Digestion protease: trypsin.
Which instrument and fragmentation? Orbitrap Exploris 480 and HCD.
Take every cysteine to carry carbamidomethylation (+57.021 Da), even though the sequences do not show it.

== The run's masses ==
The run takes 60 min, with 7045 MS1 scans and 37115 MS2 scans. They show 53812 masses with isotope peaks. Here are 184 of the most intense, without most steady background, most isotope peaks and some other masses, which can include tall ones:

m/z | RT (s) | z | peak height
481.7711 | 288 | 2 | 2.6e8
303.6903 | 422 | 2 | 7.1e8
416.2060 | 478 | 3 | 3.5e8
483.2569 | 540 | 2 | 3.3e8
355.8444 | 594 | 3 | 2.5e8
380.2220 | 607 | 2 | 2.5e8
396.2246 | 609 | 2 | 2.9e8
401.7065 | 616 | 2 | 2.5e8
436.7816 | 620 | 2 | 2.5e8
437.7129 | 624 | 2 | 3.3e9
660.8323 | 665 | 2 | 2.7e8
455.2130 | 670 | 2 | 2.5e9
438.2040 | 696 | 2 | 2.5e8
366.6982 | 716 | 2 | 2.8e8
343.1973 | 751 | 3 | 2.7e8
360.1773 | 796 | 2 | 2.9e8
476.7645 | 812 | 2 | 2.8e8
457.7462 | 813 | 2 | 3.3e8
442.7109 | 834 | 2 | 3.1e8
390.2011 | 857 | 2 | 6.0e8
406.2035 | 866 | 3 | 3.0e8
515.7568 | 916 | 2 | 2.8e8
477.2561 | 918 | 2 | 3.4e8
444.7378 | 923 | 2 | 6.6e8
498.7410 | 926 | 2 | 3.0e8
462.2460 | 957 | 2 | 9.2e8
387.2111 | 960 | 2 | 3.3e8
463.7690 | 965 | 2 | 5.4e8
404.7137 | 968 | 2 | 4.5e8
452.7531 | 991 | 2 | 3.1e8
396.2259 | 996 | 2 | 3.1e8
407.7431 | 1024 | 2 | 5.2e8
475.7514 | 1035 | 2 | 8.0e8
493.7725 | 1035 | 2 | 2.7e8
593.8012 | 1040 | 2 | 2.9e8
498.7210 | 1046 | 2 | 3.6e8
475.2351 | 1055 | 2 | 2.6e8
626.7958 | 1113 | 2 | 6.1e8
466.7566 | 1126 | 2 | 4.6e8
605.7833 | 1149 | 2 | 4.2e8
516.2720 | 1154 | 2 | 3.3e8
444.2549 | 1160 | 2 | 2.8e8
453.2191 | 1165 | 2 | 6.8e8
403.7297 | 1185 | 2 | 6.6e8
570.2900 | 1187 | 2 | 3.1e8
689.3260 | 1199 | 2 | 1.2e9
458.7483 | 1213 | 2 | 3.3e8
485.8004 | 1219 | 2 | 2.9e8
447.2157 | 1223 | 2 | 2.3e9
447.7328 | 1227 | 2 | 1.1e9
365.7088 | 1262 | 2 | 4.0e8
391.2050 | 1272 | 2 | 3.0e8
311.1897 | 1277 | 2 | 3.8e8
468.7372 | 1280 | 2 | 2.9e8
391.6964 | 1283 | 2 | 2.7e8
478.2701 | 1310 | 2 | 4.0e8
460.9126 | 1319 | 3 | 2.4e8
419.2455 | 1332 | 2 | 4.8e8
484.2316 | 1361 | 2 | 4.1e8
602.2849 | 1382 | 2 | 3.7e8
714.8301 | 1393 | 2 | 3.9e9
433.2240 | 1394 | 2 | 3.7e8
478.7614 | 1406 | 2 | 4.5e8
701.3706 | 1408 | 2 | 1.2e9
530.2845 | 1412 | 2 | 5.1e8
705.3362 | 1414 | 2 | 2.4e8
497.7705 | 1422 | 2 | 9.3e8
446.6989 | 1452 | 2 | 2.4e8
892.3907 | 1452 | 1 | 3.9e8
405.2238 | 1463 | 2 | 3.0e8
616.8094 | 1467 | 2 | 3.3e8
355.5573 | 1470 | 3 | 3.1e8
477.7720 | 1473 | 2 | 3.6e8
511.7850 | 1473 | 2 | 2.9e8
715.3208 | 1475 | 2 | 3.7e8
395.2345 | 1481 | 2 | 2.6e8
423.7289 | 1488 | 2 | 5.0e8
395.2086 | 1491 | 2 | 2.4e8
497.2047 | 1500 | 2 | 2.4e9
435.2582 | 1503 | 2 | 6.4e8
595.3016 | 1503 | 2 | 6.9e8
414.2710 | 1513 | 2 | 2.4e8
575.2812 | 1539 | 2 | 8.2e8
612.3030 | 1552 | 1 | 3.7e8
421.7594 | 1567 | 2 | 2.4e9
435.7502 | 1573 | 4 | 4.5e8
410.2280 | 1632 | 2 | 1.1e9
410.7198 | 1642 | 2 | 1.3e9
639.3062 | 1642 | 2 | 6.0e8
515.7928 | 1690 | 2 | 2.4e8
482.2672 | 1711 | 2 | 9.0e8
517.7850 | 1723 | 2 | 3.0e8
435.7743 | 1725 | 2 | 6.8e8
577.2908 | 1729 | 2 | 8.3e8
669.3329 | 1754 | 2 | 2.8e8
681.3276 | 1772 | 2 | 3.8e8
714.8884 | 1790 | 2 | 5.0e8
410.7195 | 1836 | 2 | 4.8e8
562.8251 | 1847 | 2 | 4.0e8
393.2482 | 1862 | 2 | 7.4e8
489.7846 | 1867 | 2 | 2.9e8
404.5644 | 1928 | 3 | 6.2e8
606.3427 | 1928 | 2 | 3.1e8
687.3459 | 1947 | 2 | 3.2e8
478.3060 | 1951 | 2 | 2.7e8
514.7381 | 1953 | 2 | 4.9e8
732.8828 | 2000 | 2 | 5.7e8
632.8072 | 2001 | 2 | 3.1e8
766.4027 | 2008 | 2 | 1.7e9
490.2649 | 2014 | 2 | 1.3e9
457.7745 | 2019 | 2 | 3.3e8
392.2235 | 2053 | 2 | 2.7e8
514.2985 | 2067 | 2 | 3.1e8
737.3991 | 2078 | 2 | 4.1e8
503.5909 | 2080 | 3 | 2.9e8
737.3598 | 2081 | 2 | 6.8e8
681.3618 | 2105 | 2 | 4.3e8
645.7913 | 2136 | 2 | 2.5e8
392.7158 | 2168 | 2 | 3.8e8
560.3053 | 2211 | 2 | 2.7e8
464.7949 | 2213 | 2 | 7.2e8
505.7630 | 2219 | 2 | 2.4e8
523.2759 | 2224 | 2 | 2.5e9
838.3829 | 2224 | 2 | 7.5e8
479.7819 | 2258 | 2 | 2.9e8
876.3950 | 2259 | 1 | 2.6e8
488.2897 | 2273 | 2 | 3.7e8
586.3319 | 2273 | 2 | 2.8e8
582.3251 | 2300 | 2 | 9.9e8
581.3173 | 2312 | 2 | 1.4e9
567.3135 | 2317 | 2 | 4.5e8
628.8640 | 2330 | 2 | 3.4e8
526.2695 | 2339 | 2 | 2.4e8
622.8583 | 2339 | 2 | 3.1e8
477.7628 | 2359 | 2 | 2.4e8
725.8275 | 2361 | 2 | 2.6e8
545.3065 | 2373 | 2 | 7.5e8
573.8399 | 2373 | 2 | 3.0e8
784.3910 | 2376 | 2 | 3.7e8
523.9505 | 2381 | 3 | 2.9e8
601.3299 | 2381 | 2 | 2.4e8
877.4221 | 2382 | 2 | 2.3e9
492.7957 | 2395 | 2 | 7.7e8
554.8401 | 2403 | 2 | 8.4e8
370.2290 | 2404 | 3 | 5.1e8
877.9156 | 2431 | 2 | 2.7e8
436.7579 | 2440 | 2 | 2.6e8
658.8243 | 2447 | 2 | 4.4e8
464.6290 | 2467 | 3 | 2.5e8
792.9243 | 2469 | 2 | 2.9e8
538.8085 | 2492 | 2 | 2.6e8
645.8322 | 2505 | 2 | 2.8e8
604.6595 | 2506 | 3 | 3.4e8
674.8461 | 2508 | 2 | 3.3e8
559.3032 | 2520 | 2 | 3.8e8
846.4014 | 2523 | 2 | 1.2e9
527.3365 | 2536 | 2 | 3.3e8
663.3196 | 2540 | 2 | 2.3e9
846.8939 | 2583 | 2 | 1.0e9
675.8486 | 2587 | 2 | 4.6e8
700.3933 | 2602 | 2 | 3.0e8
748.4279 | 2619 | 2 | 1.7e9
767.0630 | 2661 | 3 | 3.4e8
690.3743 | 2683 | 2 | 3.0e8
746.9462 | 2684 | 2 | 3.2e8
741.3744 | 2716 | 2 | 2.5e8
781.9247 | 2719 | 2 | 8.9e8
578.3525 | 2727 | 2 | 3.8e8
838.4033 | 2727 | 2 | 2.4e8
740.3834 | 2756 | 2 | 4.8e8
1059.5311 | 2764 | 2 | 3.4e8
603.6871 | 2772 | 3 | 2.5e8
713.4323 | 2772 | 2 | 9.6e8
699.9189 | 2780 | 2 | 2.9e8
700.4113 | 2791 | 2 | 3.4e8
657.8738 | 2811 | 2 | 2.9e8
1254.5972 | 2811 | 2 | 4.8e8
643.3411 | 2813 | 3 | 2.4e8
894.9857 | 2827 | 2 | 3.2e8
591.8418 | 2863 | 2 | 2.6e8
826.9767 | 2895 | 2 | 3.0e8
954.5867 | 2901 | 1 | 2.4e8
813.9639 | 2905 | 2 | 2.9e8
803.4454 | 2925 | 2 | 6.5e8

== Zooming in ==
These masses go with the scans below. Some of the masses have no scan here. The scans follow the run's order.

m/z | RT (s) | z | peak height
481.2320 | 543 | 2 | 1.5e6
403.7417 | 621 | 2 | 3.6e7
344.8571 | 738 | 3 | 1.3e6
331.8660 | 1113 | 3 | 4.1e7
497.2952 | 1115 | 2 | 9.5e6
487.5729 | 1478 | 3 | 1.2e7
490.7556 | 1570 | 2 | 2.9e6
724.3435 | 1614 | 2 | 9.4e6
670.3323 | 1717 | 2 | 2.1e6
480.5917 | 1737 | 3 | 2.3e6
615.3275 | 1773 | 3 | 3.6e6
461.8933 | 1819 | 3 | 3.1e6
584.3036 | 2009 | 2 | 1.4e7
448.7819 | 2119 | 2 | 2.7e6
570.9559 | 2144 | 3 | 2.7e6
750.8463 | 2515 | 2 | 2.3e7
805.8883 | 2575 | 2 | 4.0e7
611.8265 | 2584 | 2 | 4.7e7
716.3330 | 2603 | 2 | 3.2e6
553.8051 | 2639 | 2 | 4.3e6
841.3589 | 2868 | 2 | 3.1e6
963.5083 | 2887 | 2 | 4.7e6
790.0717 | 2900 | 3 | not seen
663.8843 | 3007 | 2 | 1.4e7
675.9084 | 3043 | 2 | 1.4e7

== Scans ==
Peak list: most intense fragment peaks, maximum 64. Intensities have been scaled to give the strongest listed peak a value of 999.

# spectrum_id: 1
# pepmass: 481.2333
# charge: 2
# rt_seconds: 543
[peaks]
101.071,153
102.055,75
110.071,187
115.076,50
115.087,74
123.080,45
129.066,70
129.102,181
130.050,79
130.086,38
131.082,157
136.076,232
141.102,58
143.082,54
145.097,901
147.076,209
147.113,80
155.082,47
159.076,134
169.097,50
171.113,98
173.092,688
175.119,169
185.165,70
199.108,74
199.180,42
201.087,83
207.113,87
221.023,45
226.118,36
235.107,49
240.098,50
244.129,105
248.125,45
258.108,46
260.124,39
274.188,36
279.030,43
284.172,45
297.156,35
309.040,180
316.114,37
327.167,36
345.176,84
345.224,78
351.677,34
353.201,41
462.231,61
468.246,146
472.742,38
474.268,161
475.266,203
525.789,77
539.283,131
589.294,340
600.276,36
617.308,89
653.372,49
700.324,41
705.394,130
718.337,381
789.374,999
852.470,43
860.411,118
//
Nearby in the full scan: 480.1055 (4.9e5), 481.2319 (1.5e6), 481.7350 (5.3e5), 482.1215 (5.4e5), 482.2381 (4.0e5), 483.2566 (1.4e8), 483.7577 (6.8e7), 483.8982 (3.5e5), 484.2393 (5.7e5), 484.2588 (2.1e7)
What each peak is: 175.119 -> y_1 +R; 274.188 -> y_2 +V; 345.224 -> y_3 +A; 474.268 -> y_4 +E; 589.294 -> y_5 +D; 718.337 -> y_6 +E; 789.374 -> y_7 +A; 860.411 -> y_8 +A; 173.092 -> b_2 +TA; 244.129 -> b_3 +A; 700.324 -> y_6-H2O; 155.082 -> b_2-H2O; 226.118 -> b_3-H2O; 145.097 -> a_2; 115.087 -> AA-CO internal; 143.082 -> AA internal; 171.113 -> AV internal; 201.087 -> AE internal; 316.114 -> AED internal; 102.055 -> imm(E)
Match: TAAEDEAVR [99%]

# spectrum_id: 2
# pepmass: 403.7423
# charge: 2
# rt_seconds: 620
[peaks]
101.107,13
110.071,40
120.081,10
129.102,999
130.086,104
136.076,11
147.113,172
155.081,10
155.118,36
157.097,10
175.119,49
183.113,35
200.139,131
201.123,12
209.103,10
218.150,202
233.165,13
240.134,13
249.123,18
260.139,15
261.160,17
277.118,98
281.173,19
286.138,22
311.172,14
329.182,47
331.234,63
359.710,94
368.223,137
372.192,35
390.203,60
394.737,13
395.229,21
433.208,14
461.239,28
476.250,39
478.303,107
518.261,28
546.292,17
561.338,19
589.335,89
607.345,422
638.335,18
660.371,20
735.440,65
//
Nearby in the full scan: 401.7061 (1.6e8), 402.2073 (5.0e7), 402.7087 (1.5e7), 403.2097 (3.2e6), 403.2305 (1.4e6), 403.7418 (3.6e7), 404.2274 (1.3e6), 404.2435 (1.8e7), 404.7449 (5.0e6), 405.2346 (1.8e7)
What each peak is: 147.113 -> y_1 +K; 218.150 -> y_2 +A; 331.234 -> y_3 +I; 478.303 -> y_4 +F; 607.345 -> y_5 +E; 735.440 -> y_6 +K; 368.223 -> y_6(2+); 200.139 -> b_2 +AK; 329.182 -> b_3 +E; 476.250 -> b_4 +F; 589.335 -> b_5 +I; 660.371 -> b_6 +A; 129.102 -> y_1-H2O; 130.086 -> y_1-NH3; 201.123 -> y_2-NH3; 359.710 -> y_6-NH3(2+); 183.113 -> b_2-NH3; 311.172 -> b_3-H2O; 561.338 -> a_5; 394.737 -> p-H2O(2+); 395.229 -> p-NH3(2+); 233.165 -> FI-CO internal; 249.123 -> EF-CO internal; 261.160 -> FI internal; 277.118 -> EF internal; 372.192 -> EFI-H2O internal; 390.203 -> EFI internal; 461.239 -> EFIA internal; 101.107 -> imm(K); 120.081 -> imm(F)
Match: AKEFIAK [98%]

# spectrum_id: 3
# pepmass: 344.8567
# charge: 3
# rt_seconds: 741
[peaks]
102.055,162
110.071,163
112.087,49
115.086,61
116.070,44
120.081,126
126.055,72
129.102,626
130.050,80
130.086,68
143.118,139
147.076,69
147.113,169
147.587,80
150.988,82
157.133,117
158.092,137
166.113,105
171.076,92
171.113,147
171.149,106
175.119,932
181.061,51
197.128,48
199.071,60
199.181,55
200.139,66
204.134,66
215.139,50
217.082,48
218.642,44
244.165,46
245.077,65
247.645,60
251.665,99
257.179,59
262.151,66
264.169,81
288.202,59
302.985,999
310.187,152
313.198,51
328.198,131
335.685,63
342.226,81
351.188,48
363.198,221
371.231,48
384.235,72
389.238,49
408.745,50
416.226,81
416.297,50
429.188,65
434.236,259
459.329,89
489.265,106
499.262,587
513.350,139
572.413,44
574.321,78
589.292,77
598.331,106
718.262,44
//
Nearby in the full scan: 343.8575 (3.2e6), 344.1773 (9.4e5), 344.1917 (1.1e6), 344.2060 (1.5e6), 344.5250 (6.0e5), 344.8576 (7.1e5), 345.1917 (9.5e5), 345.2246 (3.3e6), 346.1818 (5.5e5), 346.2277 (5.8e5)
What each peak is: 175.119 -> y_1 +R; 262.151 -> y_2 +S; 363.198 -> y_3 +T; 434.236 -> y_4 +A; 313.198 -> b_3 +RGV; 384.235 -> b_4 +A; 499.262 -> b_5 +D; 598.331 -> b_6 +V; 158.092 -> y_1-NH3; 416.226 -> y_4-H2O; 112.087 -> imm(R-NH3)
Match: RGVADVATSR isolated at M+1 [90%]

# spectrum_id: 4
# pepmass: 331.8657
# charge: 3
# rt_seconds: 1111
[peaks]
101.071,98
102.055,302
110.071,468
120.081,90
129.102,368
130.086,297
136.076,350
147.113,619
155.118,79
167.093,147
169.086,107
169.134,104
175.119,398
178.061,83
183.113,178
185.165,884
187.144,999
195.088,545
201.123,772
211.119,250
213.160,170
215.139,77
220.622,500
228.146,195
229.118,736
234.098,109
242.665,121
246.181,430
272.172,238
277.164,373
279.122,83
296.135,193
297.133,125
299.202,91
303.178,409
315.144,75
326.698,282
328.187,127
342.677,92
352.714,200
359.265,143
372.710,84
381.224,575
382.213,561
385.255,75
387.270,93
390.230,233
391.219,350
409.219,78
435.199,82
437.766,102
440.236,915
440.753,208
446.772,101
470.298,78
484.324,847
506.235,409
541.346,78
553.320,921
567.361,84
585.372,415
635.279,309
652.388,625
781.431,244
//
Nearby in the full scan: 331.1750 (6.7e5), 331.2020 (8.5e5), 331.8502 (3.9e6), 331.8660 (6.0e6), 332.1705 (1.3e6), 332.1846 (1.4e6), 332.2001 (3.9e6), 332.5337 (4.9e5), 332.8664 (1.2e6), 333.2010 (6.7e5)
What each peak is: 175.119 -> y_1 +R; 303.178 -> y_2 +Q; 440.236 -> y_3 +H; 220.622 -> y_3(2+); 553.320 -> y_4 +I; 277.164 -> y_4(2+); 652.388 -> y_5 +V; 326.698 -> y_5(2+); 781.431 -> y_6 +E; 391.219 -> y_6(2+); 440.753 -> y_7(2+) +V; 213.160 -> b_2 +LV; 382.213 -> y_6-H2O(2+); 185.165 -> a_2; 328.187 -> VEV internal; 101.071 -> imm(Q); 102.055 -> imm(E); 110.071 -> imm(H)
Match: LVEVIHQR [99%]

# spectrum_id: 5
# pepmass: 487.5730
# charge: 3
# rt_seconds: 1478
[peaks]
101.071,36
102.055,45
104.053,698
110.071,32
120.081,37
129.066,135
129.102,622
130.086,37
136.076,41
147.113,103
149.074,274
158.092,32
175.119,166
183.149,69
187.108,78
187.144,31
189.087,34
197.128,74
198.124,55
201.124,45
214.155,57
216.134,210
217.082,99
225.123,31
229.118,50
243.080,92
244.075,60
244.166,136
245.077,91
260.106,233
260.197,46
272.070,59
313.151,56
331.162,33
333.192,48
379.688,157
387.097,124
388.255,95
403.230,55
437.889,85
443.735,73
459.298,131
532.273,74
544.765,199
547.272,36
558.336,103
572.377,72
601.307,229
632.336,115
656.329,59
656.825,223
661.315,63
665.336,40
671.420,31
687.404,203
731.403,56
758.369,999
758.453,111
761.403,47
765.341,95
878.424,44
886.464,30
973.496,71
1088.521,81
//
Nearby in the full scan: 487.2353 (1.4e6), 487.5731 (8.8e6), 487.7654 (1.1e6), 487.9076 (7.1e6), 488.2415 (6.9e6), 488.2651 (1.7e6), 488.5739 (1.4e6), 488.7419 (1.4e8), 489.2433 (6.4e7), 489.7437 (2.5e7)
What each peak is: 175.119 -> y_1 +R; 403.230 -> y_3 +LD; 532.273 -> y_4 +E; 661.315 -> y_5 +E; 331.162 -> y_5(2+); 758.369 -> y_6 +P; 379.688 -> y_6(2+); 886.464 -> y_7 +K; 443.735 -> y_7(2+); 973.496 -> y_8 +S; 1088.521 -> y_9 +D; 544.765 -> y_9(2+); 601.307 -> y_10(2+) +I; 665.336 -> y_11(2+) +Q; 260.106 -> b_2 +MQ; 158.092 -> y_1-NH3; 656.329 -> y_11-H2O(2+); 656.825 -> y_11-NH3(2+); 243.080 -> b_2-NH3; 198.124 -> SK-H2O internal; 201.124 -> ID-CO internal; 216.134 -> SK internal; 229.118 -> ID internal; 101.071 -> imm(Q); 102.055 -> imm(E); 104.053 -> imm(M)
Match: MQIDSKPEELDR [99%]

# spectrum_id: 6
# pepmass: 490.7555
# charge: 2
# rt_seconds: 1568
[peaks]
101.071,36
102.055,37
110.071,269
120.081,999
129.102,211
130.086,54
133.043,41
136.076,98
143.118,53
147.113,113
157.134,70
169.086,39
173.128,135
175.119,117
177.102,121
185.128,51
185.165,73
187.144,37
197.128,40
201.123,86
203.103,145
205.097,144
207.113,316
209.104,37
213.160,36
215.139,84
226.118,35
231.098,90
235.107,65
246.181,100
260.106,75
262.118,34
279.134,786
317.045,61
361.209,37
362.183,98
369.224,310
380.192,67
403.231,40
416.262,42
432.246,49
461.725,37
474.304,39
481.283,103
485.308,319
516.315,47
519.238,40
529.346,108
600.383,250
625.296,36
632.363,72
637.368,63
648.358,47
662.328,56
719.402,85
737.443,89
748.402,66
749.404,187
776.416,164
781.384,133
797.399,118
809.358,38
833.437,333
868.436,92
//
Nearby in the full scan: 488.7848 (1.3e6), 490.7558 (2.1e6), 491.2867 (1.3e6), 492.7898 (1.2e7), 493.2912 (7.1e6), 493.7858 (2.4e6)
What each peak is: 147.113 -> y_1 +K; 246.181 -> y_2 +V; 361.209 -> y_3 +D; 432.246 -> y_4 +A; 632.363 -> y_6 +SL; 776.416 -> y_8 +GS; 833.437 -> y_9 +G; 205.097 -> b_2 +FG; 262.118 -> b_3 +G; 129.102 -> y_1-H2O; 130.086 -> y_1-NH3; 177.102 -> a_2; 120.081 -> imm(F)
Match: FGGSSLADVK [99%]

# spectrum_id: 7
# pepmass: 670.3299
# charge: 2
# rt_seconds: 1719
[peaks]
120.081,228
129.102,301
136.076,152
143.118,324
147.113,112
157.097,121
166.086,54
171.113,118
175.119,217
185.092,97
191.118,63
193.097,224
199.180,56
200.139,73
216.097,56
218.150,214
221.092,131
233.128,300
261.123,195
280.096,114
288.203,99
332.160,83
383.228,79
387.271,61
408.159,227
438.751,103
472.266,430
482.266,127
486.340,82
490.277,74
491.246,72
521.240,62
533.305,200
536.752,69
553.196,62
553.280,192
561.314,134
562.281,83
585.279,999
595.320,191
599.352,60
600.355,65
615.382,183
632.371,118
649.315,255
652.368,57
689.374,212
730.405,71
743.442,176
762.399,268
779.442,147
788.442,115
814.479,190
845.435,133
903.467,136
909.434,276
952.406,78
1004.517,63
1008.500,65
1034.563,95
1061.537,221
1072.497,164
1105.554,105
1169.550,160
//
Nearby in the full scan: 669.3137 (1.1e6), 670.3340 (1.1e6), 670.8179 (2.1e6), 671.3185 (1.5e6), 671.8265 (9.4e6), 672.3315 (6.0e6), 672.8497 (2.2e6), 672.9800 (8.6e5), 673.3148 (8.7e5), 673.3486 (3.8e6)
What each peak is: 147.113 -> y_1 +K; 218.150 -> y_2 +A; 491.246 -> y_5 +GTD; 562.281 -> y_6 +A; 649.315 -> y_7 +S; 762.399 -> y_8 +L; 909.434 -> y_9 +M(ox); 1072.497 -> y_10 +Y; 536.752 -> y_10(2+); 1169.550 -> y_11 +P; 585.279 -> y_11(2+); 171.113 -> b_2 +AV; 129.102 -> y_1-H2O; 200.139 -> y_2-H2O; 845.435 -> y_9-CH4SO; 1008.500 -> y_10-CH4SO; 1105.554 -> y_11-CH4SO; 553.280 -> y_11-CH4SO(2+); 143.118 -> a_2; 216.097 -> SAG internal; 408.159 -> PYM(ox) internal; 521.240 -> PYM(ox)L internal; 136.076 -> imm(Y)
Match: AVPYM(ox)LSAGTDAK [99%]

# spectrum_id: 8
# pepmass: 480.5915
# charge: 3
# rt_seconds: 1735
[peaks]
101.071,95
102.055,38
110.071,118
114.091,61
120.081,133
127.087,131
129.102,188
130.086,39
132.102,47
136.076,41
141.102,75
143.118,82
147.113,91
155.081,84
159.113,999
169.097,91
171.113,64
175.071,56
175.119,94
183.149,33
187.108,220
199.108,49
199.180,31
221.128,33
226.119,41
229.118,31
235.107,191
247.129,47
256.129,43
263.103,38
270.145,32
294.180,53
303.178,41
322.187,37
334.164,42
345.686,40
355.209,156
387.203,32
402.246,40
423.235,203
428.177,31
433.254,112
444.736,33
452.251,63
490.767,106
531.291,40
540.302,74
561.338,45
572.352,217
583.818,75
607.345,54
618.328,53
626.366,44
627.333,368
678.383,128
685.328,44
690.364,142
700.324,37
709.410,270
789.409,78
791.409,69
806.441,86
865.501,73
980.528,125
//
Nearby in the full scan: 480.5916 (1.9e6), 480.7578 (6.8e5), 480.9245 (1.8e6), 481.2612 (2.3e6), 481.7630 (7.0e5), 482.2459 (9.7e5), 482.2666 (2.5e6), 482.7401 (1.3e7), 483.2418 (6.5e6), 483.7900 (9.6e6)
What each peak is: 175.119 -> y_1 +R; 303.178 -> y_3 +GA; 402.246 -> y_4 +V; 572.352 -> y_6 +GL; 709.410 -> y_7 +H; 355.209 -> y_7(2+); 865.501 -> y_9 +GV; 433.254 -> y_9(2+); 980.528 -> y_10 +D; 490.767 -> y_10(2+); 540.302 -> y_11(2+) +V; 583.818 -> y_12(2+) +S; 627.333 -> y_13(2+) +S; 187.108 -> b_2 +SV; 531.291 -> y_11-H2O(2+); 618.328 -> y_13-H2O(2+); 169.097 -> b_2-H2O; 256.129 -> b_3-H2O; 159.113 -> a_2; 143.118 -> GL-CO internal; 171.113 -> GL internal; 175.071 -> SS internal; 110.071 -> imm(H)
Match: SVSSVDGVHGLVGAR [99%]

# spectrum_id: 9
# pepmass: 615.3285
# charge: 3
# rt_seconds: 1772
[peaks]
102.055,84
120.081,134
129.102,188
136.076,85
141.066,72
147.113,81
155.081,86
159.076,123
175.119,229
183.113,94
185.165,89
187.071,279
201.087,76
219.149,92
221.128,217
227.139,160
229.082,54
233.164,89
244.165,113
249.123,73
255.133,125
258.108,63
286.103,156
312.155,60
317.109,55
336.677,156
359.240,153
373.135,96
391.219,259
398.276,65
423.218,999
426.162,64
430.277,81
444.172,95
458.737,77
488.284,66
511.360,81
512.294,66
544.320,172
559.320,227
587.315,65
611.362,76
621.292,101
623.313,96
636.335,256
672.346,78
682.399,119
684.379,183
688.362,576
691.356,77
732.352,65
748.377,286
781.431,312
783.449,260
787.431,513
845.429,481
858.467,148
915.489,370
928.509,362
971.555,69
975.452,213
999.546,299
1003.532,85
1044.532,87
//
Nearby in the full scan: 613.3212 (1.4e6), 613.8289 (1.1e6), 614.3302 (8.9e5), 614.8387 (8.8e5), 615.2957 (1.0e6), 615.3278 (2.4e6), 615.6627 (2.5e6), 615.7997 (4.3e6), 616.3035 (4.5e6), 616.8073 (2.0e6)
What each peak is: 175.119 -> y_1 +R; 359.240 -> y_3 +AI; 430.277 -> y_4 +A; 544.320 -> y_5 +N; 691.356 -> y_6 +M(ox); 748.377 -> y_7 +G; 845.429 -> y_8 +P; 423.218 -> y_8(2+); 458.737 -> y_9(2+) +A; 398.276 -> b_4; 511.360 -> b_5 +L; 928.509 -> b_10; 999.546 -> b_11 +A; 684.379 -> y_7-CH4SO; 781.431 -> y_8-CH4SO; 391.219 -> y_8-CH4SO(2+); 971.555 -> a_11; 317.109 -> SGGD internal
Match: KIGVLTSGGDAPGM(ox)NAAIR [99%]

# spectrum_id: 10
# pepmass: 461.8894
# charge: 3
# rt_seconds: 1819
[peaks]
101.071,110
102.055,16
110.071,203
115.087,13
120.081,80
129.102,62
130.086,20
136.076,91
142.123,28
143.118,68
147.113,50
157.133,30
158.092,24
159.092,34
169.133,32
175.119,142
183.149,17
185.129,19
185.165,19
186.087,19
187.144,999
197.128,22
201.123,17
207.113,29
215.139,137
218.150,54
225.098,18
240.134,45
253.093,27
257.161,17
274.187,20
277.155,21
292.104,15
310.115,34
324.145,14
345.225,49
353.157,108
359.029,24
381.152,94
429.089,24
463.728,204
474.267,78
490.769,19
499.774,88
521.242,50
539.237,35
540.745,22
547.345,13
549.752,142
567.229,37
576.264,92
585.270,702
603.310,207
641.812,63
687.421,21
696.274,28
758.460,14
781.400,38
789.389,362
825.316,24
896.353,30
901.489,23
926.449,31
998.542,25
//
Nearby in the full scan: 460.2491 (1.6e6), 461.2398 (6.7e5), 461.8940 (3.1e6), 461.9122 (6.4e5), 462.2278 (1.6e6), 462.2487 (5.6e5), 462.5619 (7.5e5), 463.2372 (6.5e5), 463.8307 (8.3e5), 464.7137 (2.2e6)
What each peak is: 175.119 -> y_1 +R; 274.187 -> y_2 +V; 345.225 -> y_3 +A; 474.267 -> y_4 +E; 603.310 -> y_5 +E; 789.389 -> y_6 +W; 926.449 -> y_7 +H; 463.728 -> y_7(2+); 521.242 -> y_8(2+) +D; 549.752 -> y_9(2+) +G; 585.270 -> y_10(2+) +A; 641.812 -> y_11(2+) +L; 215.139 -> b_2 +TL; 158.092 -> y_1-NH3; 257.161 -> y_2-NH3; 540.745 -> y_9-H2O(2+); 576.264 -> y_10-H2O(2+); 197.128 -> b_2-H2O; 187.144 -> a_2; 157.133 -> LA-CO internal; 185.129 -> LA internal; 225.098 -> DH-CO internal; 253.093 -> DH internal; 310.115 -> GDH internal; 324.145 -> HW internal; 381.152 -> AGDH internal; 102.055 -> imm(E); 110.071 -> imm(H); 159.092 -> imm(W)
Match: TLAGDHWEEAVR [90%]

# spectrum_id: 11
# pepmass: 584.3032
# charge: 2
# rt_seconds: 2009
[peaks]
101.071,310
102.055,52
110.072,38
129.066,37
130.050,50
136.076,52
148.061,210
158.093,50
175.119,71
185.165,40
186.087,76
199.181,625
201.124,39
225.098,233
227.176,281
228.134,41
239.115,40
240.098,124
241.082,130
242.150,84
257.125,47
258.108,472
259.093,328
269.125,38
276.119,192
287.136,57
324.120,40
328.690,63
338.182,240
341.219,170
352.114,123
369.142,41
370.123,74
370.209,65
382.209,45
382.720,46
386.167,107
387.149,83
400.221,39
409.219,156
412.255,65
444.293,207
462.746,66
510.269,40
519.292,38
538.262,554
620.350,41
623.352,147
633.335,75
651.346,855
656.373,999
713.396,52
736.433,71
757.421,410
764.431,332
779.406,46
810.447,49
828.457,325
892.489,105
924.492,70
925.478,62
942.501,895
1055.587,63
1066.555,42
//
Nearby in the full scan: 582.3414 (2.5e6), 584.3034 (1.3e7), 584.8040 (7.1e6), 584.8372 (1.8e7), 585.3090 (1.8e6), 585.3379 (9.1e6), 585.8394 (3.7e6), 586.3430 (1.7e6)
What each peak is: 148.061 -> y_1 +E; 276.119 -> y_2 +Q; 225.098 -> b_2 +SH; 338.182 -> b_3 +I; 409.219 -> b_4 +A; 538.262 -> b_5 +E; 651.346 -> b_6 +I; 764.431 -> b_7 +L; 382.720 -> b_7(2+); 892.489 -> b_8 +Q; 130.050 -> y_1-H2O; 258.108 -> y_2-H2O; 259.093 -> y_2-NH3; 386.167 -> y_3-H2O; 387.149 -> y_3-NH3; 633.335 -> b_6-H2O; 510.269 -> a_5; 623.352 -> a_6; 736.433 -> a_7; 370.209 -> LQQ internal; 101.071 -> imm(Q); 102.055 -> imm(E); 110.072 -> imm(H)
Match: SHIAEILQQE [99%]

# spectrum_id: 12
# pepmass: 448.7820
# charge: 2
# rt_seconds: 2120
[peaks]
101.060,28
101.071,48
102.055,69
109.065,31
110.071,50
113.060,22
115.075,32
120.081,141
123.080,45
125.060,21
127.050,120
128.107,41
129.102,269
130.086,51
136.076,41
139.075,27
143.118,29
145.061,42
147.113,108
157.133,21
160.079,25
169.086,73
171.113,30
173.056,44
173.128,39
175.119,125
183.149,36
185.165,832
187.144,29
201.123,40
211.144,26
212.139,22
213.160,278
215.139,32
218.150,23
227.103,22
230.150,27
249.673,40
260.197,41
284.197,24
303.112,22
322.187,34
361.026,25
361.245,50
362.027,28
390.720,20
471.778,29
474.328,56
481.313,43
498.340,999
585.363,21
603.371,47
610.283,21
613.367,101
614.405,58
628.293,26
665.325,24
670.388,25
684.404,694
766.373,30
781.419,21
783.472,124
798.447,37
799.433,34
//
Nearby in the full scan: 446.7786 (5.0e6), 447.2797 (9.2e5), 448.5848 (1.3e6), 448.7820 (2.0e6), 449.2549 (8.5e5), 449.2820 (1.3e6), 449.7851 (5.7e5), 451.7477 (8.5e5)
What each peak is: 175.119 -> y_1 +R; 498.340 -> y_4 +PLI; 249.673 -> y_4(2+); 613.367 -> y_5 +D; 684.404 -> y_6 +A; 783.472 -> y_7 +V; 213.160 -> b_2 +LV; 284.197 -> b_3 +A; 481.313 -> y_4-NH3; 185.165 -> a_2; 143.118 -> VA-CO internal; 171.113 -> VA internal; 183.149 -> PL-CO internal; 211.144 -> PL internal
Match: LVADPLIR [98%]

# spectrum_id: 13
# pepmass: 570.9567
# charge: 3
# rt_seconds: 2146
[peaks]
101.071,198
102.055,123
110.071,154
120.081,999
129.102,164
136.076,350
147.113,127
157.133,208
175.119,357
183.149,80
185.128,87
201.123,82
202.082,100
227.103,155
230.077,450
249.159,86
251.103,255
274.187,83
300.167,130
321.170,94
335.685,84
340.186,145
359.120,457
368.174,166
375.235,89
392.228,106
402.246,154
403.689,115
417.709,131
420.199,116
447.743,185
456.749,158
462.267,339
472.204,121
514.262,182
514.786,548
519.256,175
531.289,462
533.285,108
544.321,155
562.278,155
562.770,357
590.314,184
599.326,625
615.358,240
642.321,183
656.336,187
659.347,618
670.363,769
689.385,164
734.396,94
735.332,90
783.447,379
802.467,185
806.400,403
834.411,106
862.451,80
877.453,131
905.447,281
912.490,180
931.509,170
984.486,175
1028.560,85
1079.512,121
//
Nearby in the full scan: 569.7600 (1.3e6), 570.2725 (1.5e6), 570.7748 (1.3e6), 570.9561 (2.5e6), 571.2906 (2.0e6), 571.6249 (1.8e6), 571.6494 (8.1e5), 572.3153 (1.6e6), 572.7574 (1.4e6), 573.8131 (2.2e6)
What each peak is: 175.119 -> y_1 +R; 274.187 -> y_2 +V; 402.246 -> y_3 +Q; 531.289 -> y_4 +E; 659.347 -> y_5 +Q; 877.453 -> y_7 +AF; 1079.512 -> y_9 +SD; 834.411 -> b_9; 417.709 -> b_9(2+); 905.447 -> b_10 +A; 514.262 -> y_4-NH3; 642.321 -> y_5-NH3; 321.170 -> y_5-H2O(2+); 420.199 -> PGGHA internal; 533.285 -> PGGHAL internal; 101.071 -> imm(Q); 102.055 -> imm(E); 110.071 -> imm(H); 120.081 -> imm(F)
Match: VPGGHALSDAFQEQVR [99%]

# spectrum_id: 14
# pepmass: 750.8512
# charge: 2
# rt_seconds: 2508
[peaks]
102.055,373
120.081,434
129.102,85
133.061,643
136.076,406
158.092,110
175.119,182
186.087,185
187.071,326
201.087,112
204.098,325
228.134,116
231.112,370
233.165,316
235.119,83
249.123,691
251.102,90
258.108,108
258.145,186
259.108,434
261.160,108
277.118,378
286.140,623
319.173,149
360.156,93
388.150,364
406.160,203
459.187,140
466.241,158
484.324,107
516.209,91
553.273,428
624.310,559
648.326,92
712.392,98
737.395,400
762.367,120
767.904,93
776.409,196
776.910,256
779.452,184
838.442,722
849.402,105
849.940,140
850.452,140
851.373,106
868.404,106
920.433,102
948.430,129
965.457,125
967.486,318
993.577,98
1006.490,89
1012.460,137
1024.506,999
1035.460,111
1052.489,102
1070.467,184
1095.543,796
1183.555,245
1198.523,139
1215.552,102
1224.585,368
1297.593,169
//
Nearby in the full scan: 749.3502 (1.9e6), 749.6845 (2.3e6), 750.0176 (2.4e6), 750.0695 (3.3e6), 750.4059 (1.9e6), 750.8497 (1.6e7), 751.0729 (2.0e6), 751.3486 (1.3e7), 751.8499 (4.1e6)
What each peak is: 175.119 -> y_1 +R; 319.173 -> y_3 +GS; 466.241 -> y_4 +F; 553.273 -> y_5 +S; 624.310 -> y_6 +A; 737.395 -> y_7 +L; 838.442 -> y_8 +T; 967.486 -> y_9 +E; 1024.506 -> y_10 +G; 1095.543 -> y_11 +A; 1224.585 -> y_12 +E; 277.118 -> b_2 +EF; 406.160 -> b_3 +E; 948.430 -> b_9; 1035.460 -> b_10 +S; 158.092 -> y_1-NH3; 1006.490 -> y_10-H2O; 259.108 -> b_2-H2O; 388.150 -> b_3-H2O; 459.187 -> b_4-H2O; 516.209 -> b_5-H2O; 102.055 -> a_1; 249.123 -> a_2; 920.433 -> a_9; 187.071 -> GE internal; 201.087 -> EA internal; 258.108 -> EAG internal; 120.081 -> imm(F)
Match: EFEAGETLASFGSR [99%]

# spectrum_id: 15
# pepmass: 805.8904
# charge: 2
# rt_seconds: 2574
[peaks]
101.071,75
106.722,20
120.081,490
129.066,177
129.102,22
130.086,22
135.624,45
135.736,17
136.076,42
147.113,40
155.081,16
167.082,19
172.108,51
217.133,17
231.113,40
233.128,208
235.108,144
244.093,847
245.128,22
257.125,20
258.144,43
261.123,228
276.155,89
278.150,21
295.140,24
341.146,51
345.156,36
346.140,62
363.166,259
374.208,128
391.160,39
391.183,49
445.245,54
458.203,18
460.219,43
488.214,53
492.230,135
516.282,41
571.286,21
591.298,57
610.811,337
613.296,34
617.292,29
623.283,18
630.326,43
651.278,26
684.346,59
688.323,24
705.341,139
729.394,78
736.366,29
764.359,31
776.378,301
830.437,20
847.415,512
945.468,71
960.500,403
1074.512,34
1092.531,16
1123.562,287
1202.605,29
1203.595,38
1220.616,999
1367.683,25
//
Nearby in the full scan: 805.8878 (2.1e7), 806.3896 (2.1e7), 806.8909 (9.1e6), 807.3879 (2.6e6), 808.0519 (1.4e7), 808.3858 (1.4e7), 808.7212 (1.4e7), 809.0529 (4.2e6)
What each peak is: 147.113 -> y_1 +K; 276.155 -> y_2 +E; 391.183 -> y_3 +D; 492.230 -> y_4 +T; 591.298 -> y_5 +V; 705.341 -> y_6 +N; 776.378 -> y_7 +A; 847.415 -> y_8 +A; 960.500 -> y_9 +L; 1123.562 -> y_10 +Y; 610.811 -> y_11(2+) +P; 1367.683 -> y_12 +F; 684.346 -> y_12(2+); 129.066 -> b_2 +GA; 244.093 -> b_3 +D; 391.160 -> b_4 +F; 488.214 -> b_5 +P; 651.278 -> b_6 +Y; 764.359 -> b_7 +L; 129.102 -> y_1-H2O; 130.086 -> y_1-NH3; 258.144 -> y_2-H2O; 1203.595 -> y_11-NH3; 101.071 -> a_2; 363.166 -> a_4; 460.219 -> a_5; 623.283 -> a_6; 736.366 -> a_7; 217.133 -> FP-CO internal; 233.128 -> PY-CO internal; 245.128 -> FP internal; 257.125 -> AAN internal; 261.123 -> PY internal; 374.208 -> PYL internal; 445.245 -> PYLA internal; 516.282 -> PYLAA internal; 630.326 -> PYLAAN internal; 120.081 -> imm(F); 136.076 -> imm(Y)
Match: GADFPYLAANVTDEK [99%]

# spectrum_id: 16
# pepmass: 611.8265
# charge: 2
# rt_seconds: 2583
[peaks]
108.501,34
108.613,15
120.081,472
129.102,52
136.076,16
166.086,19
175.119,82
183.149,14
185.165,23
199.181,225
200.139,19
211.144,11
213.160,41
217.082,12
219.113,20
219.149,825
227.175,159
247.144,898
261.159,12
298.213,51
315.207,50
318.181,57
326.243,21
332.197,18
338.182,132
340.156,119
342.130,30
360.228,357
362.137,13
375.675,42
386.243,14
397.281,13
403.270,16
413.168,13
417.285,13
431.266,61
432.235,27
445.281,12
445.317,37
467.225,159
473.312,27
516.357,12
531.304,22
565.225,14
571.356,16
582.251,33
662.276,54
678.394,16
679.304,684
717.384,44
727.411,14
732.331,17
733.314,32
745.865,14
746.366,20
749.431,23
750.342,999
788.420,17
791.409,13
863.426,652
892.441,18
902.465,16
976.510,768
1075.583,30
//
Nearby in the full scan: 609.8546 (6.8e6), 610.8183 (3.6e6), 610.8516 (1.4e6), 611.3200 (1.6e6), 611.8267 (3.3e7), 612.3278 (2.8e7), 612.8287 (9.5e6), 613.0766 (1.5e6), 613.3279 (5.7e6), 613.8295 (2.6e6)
What each peak is: 175.119 -> y_1 +R; 338.182 -> y_2 +Y; 467.225 -> y_3 +E; 582.251 -> y_4 +D; 679.304 -> y_5 +P; 340.156 -> y_5(2+); 750.342 -> y_6 +A; 375.675 -> y_6(2+); 863.426 -> y_7 +I; 976.510 -> y_8 +L; 1075.583 -> y_9 +V; 247.144 -> b_2 +FV; 360.228 -> b_3 +L; 473.312 -> b_4 +I; 565.225 -> y_4-NH3; 662.276 -> y_5-NH3; 732.331 -> y_6-H2O; 733.314 -> y_6-NH3; 219.149 -> a_2; 445.317 -> a_4; 185.165 -> VL-CO internal; 199.181 -> LI-CO internal; 213.160 -> VL internal; 227.175 -> LI internal; 298.213 -> LIA internal; 326.243 -> VLI internal; 342.130 -> PDE internal; 397.281 -> VLIA internal; 413.168 -> APDE internal; 120.081 -> imm(F); 136.076 -> imm(Y)
Match: FVLIAPDEYR [99%]

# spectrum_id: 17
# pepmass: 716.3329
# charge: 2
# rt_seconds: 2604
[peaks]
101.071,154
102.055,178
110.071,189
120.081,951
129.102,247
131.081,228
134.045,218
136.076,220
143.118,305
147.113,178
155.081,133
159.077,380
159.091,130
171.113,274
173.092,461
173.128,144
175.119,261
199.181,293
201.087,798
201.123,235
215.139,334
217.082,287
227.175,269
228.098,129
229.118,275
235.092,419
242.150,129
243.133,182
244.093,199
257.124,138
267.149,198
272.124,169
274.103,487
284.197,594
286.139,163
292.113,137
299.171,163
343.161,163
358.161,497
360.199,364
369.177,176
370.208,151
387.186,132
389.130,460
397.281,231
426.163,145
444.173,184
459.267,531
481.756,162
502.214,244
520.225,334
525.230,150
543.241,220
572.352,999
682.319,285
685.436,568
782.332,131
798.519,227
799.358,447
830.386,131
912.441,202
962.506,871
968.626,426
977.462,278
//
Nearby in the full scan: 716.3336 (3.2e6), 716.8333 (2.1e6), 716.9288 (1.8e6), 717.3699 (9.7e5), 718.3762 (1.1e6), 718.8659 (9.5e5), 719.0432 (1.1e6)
What each peak is: 134.045 -> y_1 +D; 235.092 -> y_2 +T; 292.113 -> y_3 +G; 520.225 -> y_5 +LD; 201.087 -> b_2 +AE; 272.124 -> b_3 +A; 444.173 -> b_5 +GD; 543.241 -> b_6 +V; 799.358 -> b_9 +ANA; 912.441 -> b_10 +I; 217.082 -> y_2-H2O; 274.103 -> y_3-H2O; 389.130 -> y_4-H2O; 502.214 -> y_5-H2O; 426.163 -> b_5-H2O; 525.230 -> b_6-H2O; 782.332 -> b_9-NH3; 173.092 -> a_2; 244.093 -> AGD internal; 257.124 -> ANA internal; 286.139 -> DVA internal; 299.171 -> NAI internal; 343.161 -> AGDV internal; 370.208 -> ANAI internal; 387.186 -> LDGT internal; 102.055 -> imm(E)
Match: AEAGDVANAILDGTD [99%]

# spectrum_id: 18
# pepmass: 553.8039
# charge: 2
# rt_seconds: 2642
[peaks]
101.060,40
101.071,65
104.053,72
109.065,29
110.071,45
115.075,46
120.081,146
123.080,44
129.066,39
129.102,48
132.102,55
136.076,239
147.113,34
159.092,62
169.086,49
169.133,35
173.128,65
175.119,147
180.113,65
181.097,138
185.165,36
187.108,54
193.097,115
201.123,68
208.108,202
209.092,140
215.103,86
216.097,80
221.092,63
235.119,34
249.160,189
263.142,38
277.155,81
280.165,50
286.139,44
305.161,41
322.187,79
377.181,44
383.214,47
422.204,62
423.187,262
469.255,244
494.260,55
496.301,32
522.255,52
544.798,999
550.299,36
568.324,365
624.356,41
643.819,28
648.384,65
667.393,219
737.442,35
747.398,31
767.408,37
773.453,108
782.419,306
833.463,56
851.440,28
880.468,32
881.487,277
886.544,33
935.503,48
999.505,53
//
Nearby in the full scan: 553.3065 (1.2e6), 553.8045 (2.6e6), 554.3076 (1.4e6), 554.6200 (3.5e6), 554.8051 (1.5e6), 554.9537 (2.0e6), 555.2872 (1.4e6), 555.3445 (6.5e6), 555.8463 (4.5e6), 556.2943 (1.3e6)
What each peak is: 175.119 -> y_1 +R; 322.187 -> y_2 +F; 469.255 -> y_3 +F; 568.324 -> y_4 +V; 667.393 -> y_5 +V; 782.419 -> y_6 +D; 881.487 -> y_7 +V; 305.161 -> y_2-NH3; 208.108 -> b_2-H2O; 209.092 -> b_2-NH3; 422.204 -> b_4-H2O; 423.187 -> b_4-NH3; 522.255 -> b_5-NH3; 767.408 -> b_7-H2O; 101.071 -> a_1; 544.798 -> p-H2O(2+); 187.108 -> VD-CO internal; 215.103 -> VD internal; 120.081 -> imm(F)
Match: QPVDVVFFR [99%]
Probable co-eluting peptide: YIVTWDM(ox)LQIHAR (3+, m/z 554.62): 277.155 -> b_2; 383.214 -> y_3; 496.301 -> y_4; 624.356 -> y_5; 737.442 -> y_6; 999.505 -> y_8

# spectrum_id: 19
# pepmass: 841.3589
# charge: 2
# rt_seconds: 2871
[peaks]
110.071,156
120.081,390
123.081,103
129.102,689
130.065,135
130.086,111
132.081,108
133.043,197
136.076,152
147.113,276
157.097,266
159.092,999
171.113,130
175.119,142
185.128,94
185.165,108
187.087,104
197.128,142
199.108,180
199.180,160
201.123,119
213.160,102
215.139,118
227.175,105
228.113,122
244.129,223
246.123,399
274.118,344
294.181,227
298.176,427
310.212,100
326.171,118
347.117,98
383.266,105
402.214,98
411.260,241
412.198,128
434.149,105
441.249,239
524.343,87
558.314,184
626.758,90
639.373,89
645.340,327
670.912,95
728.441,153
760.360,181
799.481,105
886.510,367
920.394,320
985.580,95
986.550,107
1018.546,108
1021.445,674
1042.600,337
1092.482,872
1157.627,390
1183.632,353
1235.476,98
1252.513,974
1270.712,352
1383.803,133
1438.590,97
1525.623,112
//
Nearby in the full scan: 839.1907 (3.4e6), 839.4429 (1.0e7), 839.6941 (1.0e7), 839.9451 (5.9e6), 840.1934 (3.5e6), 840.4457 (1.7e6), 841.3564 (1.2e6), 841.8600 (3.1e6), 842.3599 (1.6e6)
What each peak is: 147.113 -> y_1 +K; 294.181 -> y_2 +F; 441.249 -> y_3 +F; 645.340 -> y_5 +GF; 760.360 -> y_6 +D; 920.394 -> y_7 +C; 1021.445 -> y_8 +T; 1092.482 -> y_9 +A; 1252.513 -> y_10 +C; 626.758 -> y_10(2+); 1438.590 -> y_11 +W; 1525.623 -> y_12 +S; 157.097 -> b_2 +GV; 244.129 -> b_3 +S; 130.086 -> y_1-NH3; 1235.476 -> y_10-NH3; 412.198 -> b_4-H2O; 129.102 -> a_2; 246.123 -> SW-CO internal; 274.118 -> SW internal; 347.117 -> WC internal; 434.149 -> SWC internal; 120.081 -> imm(F); 133.043 -> imm(C(cam)); 159.092 -> imm(W)
Match: GVSWCATCDGFFFK [99%]

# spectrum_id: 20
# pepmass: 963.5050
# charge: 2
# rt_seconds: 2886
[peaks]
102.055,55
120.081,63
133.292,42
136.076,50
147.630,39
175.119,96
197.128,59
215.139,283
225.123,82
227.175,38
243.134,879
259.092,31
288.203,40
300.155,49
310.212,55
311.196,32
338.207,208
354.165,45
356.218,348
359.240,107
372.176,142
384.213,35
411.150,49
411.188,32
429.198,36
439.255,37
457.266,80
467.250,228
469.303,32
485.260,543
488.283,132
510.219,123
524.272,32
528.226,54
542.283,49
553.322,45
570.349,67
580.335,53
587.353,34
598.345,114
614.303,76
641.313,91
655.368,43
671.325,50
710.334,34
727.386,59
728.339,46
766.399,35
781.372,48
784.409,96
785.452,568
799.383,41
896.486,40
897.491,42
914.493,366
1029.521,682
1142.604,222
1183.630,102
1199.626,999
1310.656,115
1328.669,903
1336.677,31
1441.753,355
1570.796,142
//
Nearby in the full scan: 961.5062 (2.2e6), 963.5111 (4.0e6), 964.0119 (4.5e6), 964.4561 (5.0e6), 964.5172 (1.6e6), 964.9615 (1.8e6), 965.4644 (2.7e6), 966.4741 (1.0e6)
What each peak is: 175.119 -> y_1 +R; 288.203 -> y_2 +L; 359.240 -> y_3 +A; 488.283 -> y_4 +E; 587.353 -> y_5 +V; 785.452 -> y_7 +PT; 914.493 -> y_8 +E; 1029.521 -> y_9 +D; 1142.604 -> y_10 +L; 1199.626 -> y_11 +G; 1328.669 -> y_12 +E; 1441.753 -> y_13 +I; 1570.796 -> y_14 +E; 243.134 -> b_2 +EL; 356.218 -> b_3 +L; 485.260 -> b_4 +E; 598.345 -> b_5 +I; 727.386 -> b_6 +E; 784.409 -> b_7 +G; 897.491 -> b_8 +L; 896.486 -> y_8-H2O; 1310.656 -> y_12-H2O; 225.123 -> b_2-H2O; 338.207 -> b_3-H2O; 467.250 -> b_4-H2O; 580.335 -> b_5-H2O; 766.399 -> b_7-H2O; 102.055 -> a_1; 215.139 -> a_2; 457.266 -> a_4; 570.349 -> a_5; 227.175 -> LL internal; 300.155 -> IEG internal; 354.165 -> EIE-H2O internal; 372.176 -> EIE internal; 429.198 -> EIEG internal; 469.303 -> LLEI internal
Match: ELLEIEGLDEPTVEALR [99%]

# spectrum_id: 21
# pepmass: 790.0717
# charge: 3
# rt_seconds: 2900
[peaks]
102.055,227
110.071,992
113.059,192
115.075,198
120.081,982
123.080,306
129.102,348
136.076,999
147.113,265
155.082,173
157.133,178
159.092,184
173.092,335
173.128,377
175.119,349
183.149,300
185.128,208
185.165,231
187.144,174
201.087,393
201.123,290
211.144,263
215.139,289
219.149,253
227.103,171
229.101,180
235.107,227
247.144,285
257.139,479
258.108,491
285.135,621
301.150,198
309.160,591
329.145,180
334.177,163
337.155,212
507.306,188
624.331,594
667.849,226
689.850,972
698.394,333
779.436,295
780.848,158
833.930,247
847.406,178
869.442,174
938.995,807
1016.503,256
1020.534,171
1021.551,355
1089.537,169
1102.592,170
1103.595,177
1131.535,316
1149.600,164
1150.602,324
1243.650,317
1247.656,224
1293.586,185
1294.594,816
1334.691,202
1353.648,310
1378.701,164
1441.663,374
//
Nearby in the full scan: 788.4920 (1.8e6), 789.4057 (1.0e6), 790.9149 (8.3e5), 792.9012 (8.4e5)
What each peak is: none made
Match: not identified

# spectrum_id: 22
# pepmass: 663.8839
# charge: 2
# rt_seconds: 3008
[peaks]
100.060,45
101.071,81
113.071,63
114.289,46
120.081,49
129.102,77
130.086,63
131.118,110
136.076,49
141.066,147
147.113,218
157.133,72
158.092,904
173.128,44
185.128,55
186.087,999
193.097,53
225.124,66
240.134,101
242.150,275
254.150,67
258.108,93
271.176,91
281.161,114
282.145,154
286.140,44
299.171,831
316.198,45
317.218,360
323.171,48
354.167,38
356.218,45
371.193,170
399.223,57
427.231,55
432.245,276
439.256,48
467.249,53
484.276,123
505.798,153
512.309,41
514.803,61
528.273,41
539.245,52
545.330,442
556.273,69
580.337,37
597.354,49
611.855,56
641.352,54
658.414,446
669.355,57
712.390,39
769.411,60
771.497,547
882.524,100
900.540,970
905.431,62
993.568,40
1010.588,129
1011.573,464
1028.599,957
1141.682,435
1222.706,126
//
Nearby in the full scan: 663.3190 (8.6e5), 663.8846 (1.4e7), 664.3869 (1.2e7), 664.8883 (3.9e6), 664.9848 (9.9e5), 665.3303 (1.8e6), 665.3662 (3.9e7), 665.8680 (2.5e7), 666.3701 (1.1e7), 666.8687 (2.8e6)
What each peak is: 147.113 -> y_1 +K; 317.218 -> y_3 +GI; 432.245 -> y_4 +D; 545.330 -> y_5 +I; 658.414 -> y_6 +I; 771.497 -> y_7 +L; 900.540 -> y_8 +E; 1028.599 -> y_9 +Q; 514.803 -> y_9(2+); 1141.682 -> y_10 +L; 186.087 -> b_2 +NA; 299.171 -> b_3 +L; 427.231 -> b_4 +Q; 556.273 -> b_5 +E; 669.355 -> b_6 +L; 129.102 -> y_1-H2O; 130.086 -> y_1-NH3; 882.524 -> y_8-H2O; 1010.588 -> y_9-H2O; 1011.573 -> y_9-NH3; 505.798 -> y_9-H2O(2+); 281.161 -> b_3-H2O; 282.145 -> b_3-NH3; 539.245 -> b_5-NH3; 158.092 -> a_2; 271.176 -> a_3; 157.133 -> AL-CO internal; 185.128 -> AL internal; 242.150 -> LQ internal; 258.108 -> QE internal; 286.140 -> IDG internal; 356.218 -> ELI internal; 371.193 -> LQE internal; 399.223 -> IIDG internal; 484.276 -> LQEL internal; 101.071 -> imm(Q)
Match: NALQELIIDGIK [99%]

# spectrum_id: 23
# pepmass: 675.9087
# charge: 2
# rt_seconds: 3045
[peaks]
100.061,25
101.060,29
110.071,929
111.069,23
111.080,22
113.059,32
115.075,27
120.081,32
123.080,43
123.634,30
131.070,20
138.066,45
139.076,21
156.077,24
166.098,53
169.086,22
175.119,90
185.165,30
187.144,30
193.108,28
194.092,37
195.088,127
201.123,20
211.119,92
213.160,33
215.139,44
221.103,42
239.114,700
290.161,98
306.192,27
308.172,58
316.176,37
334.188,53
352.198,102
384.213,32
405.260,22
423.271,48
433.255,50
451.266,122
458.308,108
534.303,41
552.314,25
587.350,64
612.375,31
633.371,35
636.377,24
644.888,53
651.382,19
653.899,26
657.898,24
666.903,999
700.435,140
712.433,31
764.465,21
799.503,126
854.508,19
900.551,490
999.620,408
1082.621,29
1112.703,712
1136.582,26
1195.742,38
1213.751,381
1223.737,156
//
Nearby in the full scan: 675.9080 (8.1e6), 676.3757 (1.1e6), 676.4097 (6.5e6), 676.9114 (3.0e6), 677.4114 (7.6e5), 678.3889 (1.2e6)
What each peak is: 175.119 -> y_1 +R; 458.308 -> y_4 +GLL; 587.350 -> y_5 +E; 700.435 -> y_6 +L; 799.503 -> y_7 +V; 900.551 -> y_8 +T; 999.620 -> y_9 +V; 1112.703 -> y_10 +L; 1213.751 -> y_11 +T; 239.114 -> b_2 +HT; 352.198 -> b_3 +L; 451.266 -> b_4 +V; 552.314 -> b_5 +T; 651.382 -> b_6 +V; 764.465 -> b_7 +L; 1195.742 -> y_11-H2O; 221.103 -> b_2-H2O; 334.188 -> b_3-H2O; 433.255 -> b_4-H2O; 534.303 -> b_5-H2O; 633.371 -> b_6-H2O; 211.119 -> a_2; 423.271 -> a_4; 666.903 -> p-H2O(2+); 185.165 -> LV-CO internal; 187.144 -> TL-CO internal; 201.123 -> VT internal; 213.160 -> LV internal; 215.139 -> TL internal; 110.071 -> imm(H)
Match: HTLVTVLEGLLR [99%]

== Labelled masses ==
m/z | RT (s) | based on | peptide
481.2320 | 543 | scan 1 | TAAEDEAVR
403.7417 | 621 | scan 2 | AKEFIAK
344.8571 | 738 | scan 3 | RGVADVATSR isolated at M+1
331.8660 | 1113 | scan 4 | LVEVIHQR
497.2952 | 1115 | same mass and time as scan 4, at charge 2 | LVEVIHQR
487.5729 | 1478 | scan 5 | MQIDSKPEELDR
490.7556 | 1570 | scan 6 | FGGSSLADVK
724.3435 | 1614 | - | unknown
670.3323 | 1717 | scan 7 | AVPYM(ox)LSAGTDAK
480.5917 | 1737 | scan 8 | SVSSVDGVHGLVGAR
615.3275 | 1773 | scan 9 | KIGVLTSGGDAPGM(ox)NAAIR
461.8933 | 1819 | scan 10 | TLAGDHWEEAVR
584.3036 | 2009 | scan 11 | SHIAEILQQE
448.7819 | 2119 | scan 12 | LVADPLIR
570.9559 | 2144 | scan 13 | VPGGHALSDAFQEQVR
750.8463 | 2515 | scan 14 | EFEAGETLASFGSR
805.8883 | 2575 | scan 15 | GADFPYLAANVTDEK
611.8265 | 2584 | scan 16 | FVLIAPDEYR
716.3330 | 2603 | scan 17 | AEAGDVANAILDGTD
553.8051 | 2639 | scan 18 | QPVDVVFFR
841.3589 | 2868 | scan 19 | GVSWCATCDGFFFK
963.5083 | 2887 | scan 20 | ELLEIEGLDEPTVEALR
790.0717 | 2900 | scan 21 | unknown
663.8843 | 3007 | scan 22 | NALQELIIDGIK
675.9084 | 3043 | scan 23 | HTLVTVLEGLLR